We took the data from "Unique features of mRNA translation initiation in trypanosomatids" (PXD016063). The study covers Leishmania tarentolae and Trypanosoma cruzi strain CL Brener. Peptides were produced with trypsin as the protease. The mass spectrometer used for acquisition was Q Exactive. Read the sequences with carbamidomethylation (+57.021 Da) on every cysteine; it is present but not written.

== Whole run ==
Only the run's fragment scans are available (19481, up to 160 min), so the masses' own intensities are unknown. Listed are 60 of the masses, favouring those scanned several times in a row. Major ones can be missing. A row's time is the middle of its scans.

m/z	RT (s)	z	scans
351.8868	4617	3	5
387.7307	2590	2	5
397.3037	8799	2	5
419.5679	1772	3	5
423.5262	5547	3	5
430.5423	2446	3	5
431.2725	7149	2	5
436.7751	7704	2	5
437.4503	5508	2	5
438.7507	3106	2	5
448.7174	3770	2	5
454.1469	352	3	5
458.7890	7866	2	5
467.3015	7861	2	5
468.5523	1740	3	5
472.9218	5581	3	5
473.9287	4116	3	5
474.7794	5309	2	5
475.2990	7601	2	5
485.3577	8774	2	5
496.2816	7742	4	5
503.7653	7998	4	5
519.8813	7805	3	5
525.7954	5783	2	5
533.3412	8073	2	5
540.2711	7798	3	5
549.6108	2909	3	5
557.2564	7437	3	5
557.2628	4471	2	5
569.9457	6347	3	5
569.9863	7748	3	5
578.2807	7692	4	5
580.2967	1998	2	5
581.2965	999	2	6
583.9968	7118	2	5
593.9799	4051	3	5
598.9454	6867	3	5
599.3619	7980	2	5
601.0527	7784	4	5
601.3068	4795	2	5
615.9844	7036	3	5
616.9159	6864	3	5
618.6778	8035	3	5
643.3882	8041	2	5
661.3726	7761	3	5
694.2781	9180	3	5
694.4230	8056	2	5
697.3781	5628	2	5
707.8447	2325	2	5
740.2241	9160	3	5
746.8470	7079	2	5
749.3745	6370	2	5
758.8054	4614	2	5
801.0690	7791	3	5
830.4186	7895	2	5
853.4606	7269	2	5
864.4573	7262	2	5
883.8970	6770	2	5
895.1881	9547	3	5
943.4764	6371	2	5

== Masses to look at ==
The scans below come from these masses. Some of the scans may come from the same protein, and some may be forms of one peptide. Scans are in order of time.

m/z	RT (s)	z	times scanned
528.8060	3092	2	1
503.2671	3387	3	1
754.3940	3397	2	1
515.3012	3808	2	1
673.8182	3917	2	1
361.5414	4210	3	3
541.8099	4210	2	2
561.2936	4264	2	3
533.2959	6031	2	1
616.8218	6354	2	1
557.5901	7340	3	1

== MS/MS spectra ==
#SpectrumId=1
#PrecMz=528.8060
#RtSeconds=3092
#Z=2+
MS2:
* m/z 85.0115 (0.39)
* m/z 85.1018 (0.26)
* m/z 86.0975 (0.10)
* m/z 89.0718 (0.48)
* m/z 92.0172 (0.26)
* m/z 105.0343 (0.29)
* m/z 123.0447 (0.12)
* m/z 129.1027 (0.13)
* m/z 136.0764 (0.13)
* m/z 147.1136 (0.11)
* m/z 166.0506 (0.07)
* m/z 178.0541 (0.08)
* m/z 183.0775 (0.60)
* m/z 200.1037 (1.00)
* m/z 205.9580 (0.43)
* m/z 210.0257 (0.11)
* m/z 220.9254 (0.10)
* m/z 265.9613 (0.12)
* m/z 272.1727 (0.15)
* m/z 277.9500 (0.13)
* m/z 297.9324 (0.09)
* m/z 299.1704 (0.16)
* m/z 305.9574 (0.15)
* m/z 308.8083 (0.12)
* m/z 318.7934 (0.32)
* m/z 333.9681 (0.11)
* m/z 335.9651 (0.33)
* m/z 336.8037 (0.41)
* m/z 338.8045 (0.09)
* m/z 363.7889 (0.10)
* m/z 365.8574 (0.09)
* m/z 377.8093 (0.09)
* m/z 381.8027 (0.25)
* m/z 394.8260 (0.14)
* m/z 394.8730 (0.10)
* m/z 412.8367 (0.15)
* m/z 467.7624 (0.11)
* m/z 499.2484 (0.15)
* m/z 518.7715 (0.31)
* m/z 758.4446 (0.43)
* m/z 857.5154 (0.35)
Peptide: AQVAQEAVLK, fairly confident, 90%
Source protein: Manganese/iron superoxide dismutase C-terminal domain-containing protein (Tc00.1047053506201.130, Q4DG76, Trypanosoma cruzi)
Ions assigned: y1 +K (147.1136); y7 (758.4446); y8 +V (857.5154); b2 +AQ (200.1037); b3 +V (299.1704); y1-18 (129.1027); b2-17 (183.0775); immonium L/I (86.0975)

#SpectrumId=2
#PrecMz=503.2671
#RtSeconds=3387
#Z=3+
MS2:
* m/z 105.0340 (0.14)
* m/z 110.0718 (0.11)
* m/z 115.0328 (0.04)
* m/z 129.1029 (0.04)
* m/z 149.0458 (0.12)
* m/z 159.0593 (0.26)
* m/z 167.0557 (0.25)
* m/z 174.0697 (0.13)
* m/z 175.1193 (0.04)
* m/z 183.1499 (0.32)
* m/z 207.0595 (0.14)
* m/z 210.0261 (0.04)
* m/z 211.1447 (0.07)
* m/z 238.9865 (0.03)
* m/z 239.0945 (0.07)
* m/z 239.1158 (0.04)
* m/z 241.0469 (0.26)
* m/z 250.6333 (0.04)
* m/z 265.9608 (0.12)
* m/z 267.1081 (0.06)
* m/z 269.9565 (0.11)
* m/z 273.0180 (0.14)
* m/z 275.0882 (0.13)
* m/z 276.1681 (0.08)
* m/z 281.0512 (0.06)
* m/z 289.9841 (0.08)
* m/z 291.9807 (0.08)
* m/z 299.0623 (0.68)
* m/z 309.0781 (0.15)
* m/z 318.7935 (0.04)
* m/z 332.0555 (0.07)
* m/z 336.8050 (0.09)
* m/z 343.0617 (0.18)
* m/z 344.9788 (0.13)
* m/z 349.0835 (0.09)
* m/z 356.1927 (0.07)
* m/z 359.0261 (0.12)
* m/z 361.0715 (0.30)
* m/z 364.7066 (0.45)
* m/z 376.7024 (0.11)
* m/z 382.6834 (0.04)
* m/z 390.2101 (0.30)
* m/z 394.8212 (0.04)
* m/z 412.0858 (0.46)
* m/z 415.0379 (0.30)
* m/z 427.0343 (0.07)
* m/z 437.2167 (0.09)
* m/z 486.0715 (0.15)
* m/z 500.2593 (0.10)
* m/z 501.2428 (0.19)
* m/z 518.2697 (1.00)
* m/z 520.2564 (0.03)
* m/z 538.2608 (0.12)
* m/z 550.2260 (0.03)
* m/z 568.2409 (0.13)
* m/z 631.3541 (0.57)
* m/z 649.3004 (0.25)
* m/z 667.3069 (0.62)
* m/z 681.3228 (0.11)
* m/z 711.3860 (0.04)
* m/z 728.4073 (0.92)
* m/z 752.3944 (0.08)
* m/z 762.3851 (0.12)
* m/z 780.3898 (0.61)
Peptide: VAEHTEIPLQNTR, confident, 99%
Source protein: Large ribosomal subunit protein mL43 (Tc00.1047053511389.90, Q4DIU3, Trypanosoma cruzi)
Ions assigned: y1 +R (175.1193); y2 +T (276.1681); y3 +N (390.2101); y4 +Q (518.2697); y5 +L (631.3541); y6 +P (728.4073); y6(2+) (364.7066); b4 (437.2167); b5 +T (538.2608); b6 +E (667.3069); b7 +I (780.3898); y4-18 (500.2593); y4-17 (501.2428); y4-18(2+) (250.6333); y6-17 (711.3860); y6-17(2+) (356.1927); b5-18 (520.2564); b6-18 (649.3004); b7-18 (762.3851); a7 (752.3944); int IP-28 (183.1499); int IP (211.1447); int HT (239.1158); int EH (267.1081); immonium H (110.0718)

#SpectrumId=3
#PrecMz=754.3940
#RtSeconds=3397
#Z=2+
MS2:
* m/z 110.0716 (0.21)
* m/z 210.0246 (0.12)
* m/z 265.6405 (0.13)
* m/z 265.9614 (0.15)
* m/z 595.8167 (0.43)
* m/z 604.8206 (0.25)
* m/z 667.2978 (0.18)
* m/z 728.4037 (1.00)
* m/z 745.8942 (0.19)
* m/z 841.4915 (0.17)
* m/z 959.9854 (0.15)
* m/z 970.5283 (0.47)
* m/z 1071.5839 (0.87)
Peptide: VAEHTEIPLQNTR, fairly confident, 90%
Source protein: Large ribosomal subunit protein mL43 (Tc00.1047053511389.90, Q4DIU3, Trypanosoma cruzi)
Ions assigned: y6 (728.4037); y7 +I (841.4915); y8 +E (970.5283); y9 +T (1071.5839); y10(2+) +H (604.8206); b6 (667.2978); y10-18(2+) (595.8167); prec-17(2+) (745.8942); immonium H (110.0716)

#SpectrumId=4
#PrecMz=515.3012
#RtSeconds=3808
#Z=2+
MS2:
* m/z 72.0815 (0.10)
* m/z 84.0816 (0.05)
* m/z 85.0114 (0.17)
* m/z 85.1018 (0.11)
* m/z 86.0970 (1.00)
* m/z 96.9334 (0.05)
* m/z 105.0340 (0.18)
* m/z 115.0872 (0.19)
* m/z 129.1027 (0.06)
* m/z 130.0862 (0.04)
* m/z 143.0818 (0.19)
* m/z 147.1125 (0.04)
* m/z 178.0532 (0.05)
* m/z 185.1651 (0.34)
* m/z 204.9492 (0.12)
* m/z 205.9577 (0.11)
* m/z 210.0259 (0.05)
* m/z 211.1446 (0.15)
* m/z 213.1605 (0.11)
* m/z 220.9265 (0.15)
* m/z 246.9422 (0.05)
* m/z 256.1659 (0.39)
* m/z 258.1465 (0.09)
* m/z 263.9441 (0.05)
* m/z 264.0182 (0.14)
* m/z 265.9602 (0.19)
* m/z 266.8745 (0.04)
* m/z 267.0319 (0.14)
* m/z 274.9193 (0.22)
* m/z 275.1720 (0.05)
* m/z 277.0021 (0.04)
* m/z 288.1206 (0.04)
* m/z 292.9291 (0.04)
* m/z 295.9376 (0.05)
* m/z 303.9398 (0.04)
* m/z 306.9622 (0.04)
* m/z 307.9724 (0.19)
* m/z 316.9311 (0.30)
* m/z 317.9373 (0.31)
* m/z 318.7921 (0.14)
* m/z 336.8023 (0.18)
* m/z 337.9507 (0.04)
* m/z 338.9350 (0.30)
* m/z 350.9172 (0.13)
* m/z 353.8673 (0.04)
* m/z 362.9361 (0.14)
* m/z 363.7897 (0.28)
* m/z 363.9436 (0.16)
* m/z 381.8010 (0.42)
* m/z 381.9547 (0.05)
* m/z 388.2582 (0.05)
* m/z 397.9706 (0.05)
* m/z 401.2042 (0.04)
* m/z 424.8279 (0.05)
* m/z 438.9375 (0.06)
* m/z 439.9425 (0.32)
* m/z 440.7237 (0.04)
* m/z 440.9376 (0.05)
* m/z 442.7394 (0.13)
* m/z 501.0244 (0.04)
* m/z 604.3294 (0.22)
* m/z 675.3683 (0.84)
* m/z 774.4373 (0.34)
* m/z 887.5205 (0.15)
Peptide: AALVASELQK, confident, 99%
Source protein: Manganese/iron superoxide dismutase C-terminal domain-containing protein (Tc00.1047053506201.130, Q4DG76, Trypanosoma cruzi)
Ions assigned: y1 +K (147.1125); y2 +Q (275.1720); y3 +L (388.2582); y5 +SE (604.3294); y6 +A (675.3683); y7 +V (774.4373); y8 +L (887.5205); b2 +AA (143.0818); b3 +L (256.1659); y1-18 (129.1027); y1-17 (130.0862); y2-17 (258.1465); a2 (115.0872); int ASE (288.1206); int ASEL (401.2042); immonium V (72.0815); immonium K-17 (84.0816); immonium L/I (86.0970)

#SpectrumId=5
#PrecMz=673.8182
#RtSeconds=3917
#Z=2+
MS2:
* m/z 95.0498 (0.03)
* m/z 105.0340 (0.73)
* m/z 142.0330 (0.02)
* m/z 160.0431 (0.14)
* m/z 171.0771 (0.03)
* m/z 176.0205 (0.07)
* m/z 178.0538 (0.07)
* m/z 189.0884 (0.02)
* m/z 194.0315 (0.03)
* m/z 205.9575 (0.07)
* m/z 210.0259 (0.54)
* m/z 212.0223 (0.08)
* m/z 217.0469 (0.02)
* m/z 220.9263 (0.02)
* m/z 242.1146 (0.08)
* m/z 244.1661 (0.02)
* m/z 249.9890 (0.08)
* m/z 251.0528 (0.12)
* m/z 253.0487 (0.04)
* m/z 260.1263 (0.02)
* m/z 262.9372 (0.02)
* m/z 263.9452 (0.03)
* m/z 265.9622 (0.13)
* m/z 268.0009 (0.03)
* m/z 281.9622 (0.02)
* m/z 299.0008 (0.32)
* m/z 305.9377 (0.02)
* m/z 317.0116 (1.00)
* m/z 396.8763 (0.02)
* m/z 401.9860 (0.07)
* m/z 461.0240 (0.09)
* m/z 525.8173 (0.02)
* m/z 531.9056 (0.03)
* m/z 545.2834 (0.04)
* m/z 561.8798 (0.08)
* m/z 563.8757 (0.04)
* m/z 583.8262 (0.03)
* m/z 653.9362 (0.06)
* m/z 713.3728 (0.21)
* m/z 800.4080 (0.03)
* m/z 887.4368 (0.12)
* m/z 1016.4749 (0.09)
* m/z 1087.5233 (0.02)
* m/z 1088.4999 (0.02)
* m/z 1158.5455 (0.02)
Peptide: TSAAESSPAPWSR, fairly confident, 90%
Source protein: Manganese/iron superoxide dismutase C-terminal domain-containing protein (Tc00.1047053506201.130, Q4DG76, Trypanosoma cruzi)
Ions assigned: y4 (545.2834); y6 +PA (713.3728); y7 +S (800.4080); y8 +S (887.4368); y9 +E (1016.4749); y10 +A (1087.5233); y11 +A (1158.5455); b2 +TS (189.0884); b3 +A (260.1263); b2-18 (171.0771); b3-18 (242.1146)

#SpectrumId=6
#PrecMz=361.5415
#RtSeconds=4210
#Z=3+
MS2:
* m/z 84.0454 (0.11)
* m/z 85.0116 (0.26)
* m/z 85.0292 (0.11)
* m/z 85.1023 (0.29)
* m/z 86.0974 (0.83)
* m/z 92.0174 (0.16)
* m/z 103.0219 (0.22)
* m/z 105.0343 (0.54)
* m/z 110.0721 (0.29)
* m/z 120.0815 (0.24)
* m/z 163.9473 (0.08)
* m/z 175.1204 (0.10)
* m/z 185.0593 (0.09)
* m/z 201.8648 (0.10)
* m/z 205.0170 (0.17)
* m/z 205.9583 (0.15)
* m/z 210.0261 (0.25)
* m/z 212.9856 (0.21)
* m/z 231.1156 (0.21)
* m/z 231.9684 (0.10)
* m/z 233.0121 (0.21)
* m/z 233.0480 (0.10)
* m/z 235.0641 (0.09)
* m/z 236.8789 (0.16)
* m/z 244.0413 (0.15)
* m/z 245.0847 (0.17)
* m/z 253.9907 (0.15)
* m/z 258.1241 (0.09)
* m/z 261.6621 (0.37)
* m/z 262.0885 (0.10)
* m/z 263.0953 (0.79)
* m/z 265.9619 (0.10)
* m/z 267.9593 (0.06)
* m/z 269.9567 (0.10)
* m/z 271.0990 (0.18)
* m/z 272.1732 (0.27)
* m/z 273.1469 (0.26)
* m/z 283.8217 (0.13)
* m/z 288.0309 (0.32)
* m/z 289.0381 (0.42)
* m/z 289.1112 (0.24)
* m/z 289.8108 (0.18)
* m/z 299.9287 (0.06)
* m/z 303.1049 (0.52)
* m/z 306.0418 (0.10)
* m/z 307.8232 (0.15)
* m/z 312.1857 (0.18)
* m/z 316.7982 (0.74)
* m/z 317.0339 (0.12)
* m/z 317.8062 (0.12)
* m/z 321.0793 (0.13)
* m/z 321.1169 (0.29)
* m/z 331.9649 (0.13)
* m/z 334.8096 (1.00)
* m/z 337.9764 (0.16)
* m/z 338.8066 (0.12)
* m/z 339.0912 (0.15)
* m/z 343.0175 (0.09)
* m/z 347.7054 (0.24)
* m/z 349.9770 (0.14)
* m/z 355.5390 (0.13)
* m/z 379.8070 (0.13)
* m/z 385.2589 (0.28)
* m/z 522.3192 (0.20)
Peptide: QFLATHLPR, tentative, 50% / QFIATHLPR, tentative, 50%
Mass alone cannot separate the I and L versions.
Source protein: Large ribosomal subunit protein mL43 (Tc00.1047053511389.90, Q4DIU3, Trypanosoma cruzi)
Ions assigned, taking the likeliest candidate: y1 +R (175.1204); y2 +P (272.1732); y3 +L (385.2589); y4 +H (522.3192); y4(2+) (261.6621); y5(2+) +T (312.1857); y6(2+) +A (347.7054); b2-18 (258.1241); prec-18(3+) (355.5390); immonium Q-17 (84.0454); immonium L/I (86.0974); immonium H (110.0721); immonium F (120.0815)

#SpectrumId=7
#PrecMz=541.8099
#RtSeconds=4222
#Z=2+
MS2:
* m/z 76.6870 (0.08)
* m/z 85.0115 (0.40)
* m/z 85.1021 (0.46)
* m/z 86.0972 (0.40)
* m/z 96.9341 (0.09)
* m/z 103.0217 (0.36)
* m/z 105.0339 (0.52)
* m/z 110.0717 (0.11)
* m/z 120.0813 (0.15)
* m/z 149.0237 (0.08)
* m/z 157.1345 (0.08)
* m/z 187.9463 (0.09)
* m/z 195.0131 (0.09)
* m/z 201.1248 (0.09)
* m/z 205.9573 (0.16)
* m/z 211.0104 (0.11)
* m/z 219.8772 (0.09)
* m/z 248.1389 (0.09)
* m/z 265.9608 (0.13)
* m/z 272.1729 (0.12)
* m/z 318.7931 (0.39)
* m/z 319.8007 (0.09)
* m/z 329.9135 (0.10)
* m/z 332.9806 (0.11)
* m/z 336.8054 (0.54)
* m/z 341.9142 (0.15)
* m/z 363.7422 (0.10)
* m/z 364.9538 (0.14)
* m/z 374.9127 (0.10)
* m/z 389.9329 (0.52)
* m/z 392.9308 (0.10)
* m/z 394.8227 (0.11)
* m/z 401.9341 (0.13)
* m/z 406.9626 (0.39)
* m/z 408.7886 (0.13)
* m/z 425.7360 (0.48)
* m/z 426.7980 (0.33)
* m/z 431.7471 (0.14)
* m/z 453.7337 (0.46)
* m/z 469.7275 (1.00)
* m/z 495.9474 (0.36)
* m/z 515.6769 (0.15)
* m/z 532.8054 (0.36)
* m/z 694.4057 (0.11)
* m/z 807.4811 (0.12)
Peptide: QFLATHLPR, tentative, 45% / QFIATHLPR, tentative, 45%
Mass alone cannot separate the I and L versions.
Source protein: Large ribosomal subunit protein mL43 (Tc00.1047053511389.90, Q4DIU3, Trypanosoma cruzi)
Ions assigned, taking the likeliest candidate: y2 +PR (272.1729); y6 (694.4057); y7 +L (807.4811); a2 (248.1389); prec-18(2+) (532.8054); immonium L/I (86.0972); immonium H (110.0717); immonium F (120.0813)

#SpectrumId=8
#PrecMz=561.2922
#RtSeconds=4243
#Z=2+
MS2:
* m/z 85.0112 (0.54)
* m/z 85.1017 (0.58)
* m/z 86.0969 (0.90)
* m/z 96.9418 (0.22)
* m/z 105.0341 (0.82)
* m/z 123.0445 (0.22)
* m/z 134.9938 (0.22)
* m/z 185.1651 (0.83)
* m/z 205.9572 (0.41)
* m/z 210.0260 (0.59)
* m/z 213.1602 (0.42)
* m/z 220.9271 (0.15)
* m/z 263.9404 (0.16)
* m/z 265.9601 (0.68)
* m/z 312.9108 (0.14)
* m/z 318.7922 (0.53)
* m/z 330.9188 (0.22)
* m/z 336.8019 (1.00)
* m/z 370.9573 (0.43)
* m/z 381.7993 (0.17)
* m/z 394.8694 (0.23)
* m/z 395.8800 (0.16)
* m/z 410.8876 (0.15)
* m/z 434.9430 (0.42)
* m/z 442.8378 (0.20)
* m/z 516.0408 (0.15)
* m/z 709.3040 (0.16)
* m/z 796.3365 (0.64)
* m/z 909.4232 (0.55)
Peptide: VIISYCPNR, fairly confident, 90%
Source protein: Large ribosomal subunit protein mL43 (Tc00.1047053511389.90, Q4DIU3, Trypanosoma cruzi)
Ions assigned: y5 (709.3040); y6 +S (796.3365); y7 +I (909.4232); b2 +VI (213.1602); a2 (185.1651); immonium L/I (86.0969)

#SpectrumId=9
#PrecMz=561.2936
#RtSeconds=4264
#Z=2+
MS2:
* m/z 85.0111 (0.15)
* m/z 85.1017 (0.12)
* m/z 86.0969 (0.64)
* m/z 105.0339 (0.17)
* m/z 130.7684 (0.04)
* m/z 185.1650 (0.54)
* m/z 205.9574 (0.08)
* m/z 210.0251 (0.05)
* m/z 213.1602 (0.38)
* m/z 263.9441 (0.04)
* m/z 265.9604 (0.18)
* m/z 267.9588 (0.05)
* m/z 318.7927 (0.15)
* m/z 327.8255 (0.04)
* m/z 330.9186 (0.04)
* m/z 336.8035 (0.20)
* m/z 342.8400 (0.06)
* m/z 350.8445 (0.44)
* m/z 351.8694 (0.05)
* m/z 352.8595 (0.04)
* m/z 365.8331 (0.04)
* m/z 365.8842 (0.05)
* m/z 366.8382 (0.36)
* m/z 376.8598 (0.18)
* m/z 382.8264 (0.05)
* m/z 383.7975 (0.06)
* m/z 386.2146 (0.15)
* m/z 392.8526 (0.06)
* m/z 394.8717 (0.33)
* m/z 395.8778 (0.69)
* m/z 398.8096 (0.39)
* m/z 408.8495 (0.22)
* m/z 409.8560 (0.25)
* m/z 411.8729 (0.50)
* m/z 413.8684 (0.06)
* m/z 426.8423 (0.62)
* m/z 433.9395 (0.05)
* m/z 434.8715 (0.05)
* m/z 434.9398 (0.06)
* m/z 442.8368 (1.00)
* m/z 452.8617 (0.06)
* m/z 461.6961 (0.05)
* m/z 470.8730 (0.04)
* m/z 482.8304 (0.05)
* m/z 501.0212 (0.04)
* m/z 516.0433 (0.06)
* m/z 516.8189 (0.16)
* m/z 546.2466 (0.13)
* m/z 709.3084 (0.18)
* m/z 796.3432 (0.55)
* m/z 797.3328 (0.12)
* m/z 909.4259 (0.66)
The same precursor as scan 8 and at about the same time. Recurring here: scan 8's b2, y5, y6 and y7.
Peptide: VIISYCPNR, confident, 99%
Source protein: Large ribosomal subunit protein mL43 (Tc00.1047053511389.90, Q4DIU3, Trypanosoma cruzi)
Ions assigned: y3 +PNR (386.2146); y4 +C (546.2466); y5 +Y (709.3084); y6 +S (796.3432); y7 +I (909.4259); b2 +VI (213.1602); a2 (185.1650); immonium L/I (86.0969)

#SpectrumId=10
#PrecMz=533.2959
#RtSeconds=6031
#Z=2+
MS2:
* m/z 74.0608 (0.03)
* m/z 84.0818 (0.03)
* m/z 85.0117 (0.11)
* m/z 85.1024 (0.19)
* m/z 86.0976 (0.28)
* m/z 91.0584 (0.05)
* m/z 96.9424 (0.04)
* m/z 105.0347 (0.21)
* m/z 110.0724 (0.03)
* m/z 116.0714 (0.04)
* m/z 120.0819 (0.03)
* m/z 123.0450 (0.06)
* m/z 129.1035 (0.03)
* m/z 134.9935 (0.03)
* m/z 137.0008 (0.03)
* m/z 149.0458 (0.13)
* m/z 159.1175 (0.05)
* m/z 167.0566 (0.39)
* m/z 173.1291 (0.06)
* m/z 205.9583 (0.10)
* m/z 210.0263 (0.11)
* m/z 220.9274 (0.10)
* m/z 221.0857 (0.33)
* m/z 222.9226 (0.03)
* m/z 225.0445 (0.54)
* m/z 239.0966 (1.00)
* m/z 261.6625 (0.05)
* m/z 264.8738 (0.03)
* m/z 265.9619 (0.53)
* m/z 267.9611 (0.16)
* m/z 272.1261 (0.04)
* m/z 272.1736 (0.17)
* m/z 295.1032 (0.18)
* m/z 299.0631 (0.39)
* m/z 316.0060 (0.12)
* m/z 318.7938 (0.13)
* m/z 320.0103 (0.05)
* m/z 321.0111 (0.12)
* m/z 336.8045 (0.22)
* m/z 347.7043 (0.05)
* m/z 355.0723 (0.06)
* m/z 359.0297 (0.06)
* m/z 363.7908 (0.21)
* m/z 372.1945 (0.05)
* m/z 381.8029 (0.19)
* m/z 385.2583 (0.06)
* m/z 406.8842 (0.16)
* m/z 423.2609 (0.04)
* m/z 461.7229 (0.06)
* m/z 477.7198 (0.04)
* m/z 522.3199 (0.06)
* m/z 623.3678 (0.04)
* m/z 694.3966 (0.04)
Peptide: [-17.0265]-QFLATHLPR, tentative, 45% / [-17.0265]-QFIATHLPR, tentative, 45%
Mass alone cannot separate the I and L versions.
Source protein: Large ribosomal subunit protein mL43 (Tc00.1047053511389.90, Q4DIU3, Trypanosoma cruzi)
Ions assigned, taking the likeliest candidate: y2 +PR (272.1736); y3 +L (385.2583); y4 +H (522.3199); y4(2+) (261.6625); y5 +T (623.3678); y6(2+) +A (347.7043); b3 +[-17.0265]-QFL (372.1945); immonium T (74.0608); immonium L/I (86.0976); immonium H (110.0724); immonium F (120.0819)

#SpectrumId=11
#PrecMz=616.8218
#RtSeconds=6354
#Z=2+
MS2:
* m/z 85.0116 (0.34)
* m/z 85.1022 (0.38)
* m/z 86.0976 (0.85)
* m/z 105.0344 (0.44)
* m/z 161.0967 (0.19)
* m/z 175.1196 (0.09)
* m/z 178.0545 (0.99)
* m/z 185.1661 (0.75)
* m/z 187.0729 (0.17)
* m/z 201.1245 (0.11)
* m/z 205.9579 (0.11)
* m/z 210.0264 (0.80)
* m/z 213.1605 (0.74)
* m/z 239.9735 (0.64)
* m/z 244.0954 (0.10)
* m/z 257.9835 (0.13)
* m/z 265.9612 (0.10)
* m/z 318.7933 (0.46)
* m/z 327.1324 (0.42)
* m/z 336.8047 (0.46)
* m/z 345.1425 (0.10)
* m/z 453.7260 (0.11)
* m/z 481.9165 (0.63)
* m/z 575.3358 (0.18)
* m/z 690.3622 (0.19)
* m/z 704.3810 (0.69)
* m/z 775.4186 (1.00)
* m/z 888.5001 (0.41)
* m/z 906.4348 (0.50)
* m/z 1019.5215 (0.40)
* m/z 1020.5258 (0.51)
Peptide: DAGTIAGMEVLR, confident, 99%
Source protein: Heat shock protein 70 (HSP70), putative (Tc00.1047053511211.170, Q4DTM8, Trypanosoma cruzi)
Ions assigned: y1 +R (175.1196); y6 (704.3810); y7 +A (775.4186); y8 +I (888.5001); b2 +DA (187.0729); b3 +G (244.0954); b4 +T (345.1425); b4-18 (327.1324); immonium L/I (86.0976)

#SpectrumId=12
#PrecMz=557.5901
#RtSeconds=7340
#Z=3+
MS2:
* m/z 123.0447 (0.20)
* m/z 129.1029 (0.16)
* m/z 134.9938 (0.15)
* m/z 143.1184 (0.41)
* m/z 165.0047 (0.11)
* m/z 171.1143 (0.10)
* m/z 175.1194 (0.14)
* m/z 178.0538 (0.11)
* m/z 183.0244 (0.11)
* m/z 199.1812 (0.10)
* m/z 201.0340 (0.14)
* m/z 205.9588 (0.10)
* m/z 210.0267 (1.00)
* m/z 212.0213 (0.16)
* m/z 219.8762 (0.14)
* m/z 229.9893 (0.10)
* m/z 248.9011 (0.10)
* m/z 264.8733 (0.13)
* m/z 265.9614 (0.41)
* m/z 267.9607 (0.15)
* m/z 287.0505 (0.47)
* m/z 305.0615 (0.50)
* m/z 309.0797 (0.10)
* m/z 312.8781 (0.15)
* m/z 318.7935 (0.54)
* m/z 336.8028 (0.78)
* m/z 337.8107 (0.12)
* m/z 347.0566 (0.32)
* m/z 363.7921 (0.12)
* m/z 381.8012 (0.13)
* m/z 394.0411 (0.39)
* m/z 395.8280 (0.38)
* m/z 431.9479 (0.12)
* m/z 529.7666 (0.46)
Peptide: not identified

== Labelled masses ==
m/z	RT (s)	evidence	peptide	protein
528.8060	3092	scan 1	AQVAQEAVLK	Manganese/iron superoxide dismutase C-terminal domain-containing protein (Q4DG76)
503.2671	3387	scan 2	VAEHTEIPLQNTR	Large ribosomal subunit protein mL43 (Q4DIU3)
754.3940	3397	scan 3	VAEHTEIPLQNTR	Large ribosomal subunit protein mL43 (Q4DIU3)
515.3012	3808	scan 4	AALVASELQK	Manganese/iron superoxide dismutase C-terminal domain-containing protein (Q4DG76)
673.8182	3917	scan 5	TSAAESSPAPWSR	Manganese/iron superoxide dismutase C-terminal domain-containing protein (Q4DG76)
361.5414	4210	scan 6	QFLATHLPR (I or L uncertain)	Large ribosomal subunit protein mL43 (Q4DIU3)
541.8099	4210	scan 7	QFLATHLPR (I or L uncertain)	Large ribosomal subunit protein mL43 (Q4DIU3)
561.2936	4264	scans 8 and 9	VIISYCPNR	Large ribosomal subunit protein mL43 (Q4DIU3)
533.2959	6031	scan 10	[-17.0265]-QFLATHLPR (I or L uncertain)	Large ribosomal subunit protein mL43 (Q4DIU3)
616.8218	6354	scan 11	DAGTIAGMEVLR	Heat shock protein 70 (HSP70), putative (Q4DTM8)
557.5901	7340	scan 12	unlabelled	-

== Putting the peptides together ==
- Scans 1, 4 and 5: 3 peptides of Manganese/iron superoxide dismutase C-terminal domain-containing protein (Tc00.1047053506201.130, Q4DG76, Trypanosoma cruzi). These scans cover residues 16-25, 209-221 and 259-268 of its 449 residues.
- Scans 2, 3, 6, 7, 8, 9 and 10: 3 peptides of Large ribosomal subunit protein mL43 (Tc00.1047053511389.90, Q4DIU3, Trypanosoma cruzi). These scans cover residues 12-20, 27-35 and 163-175 of its 260 residues.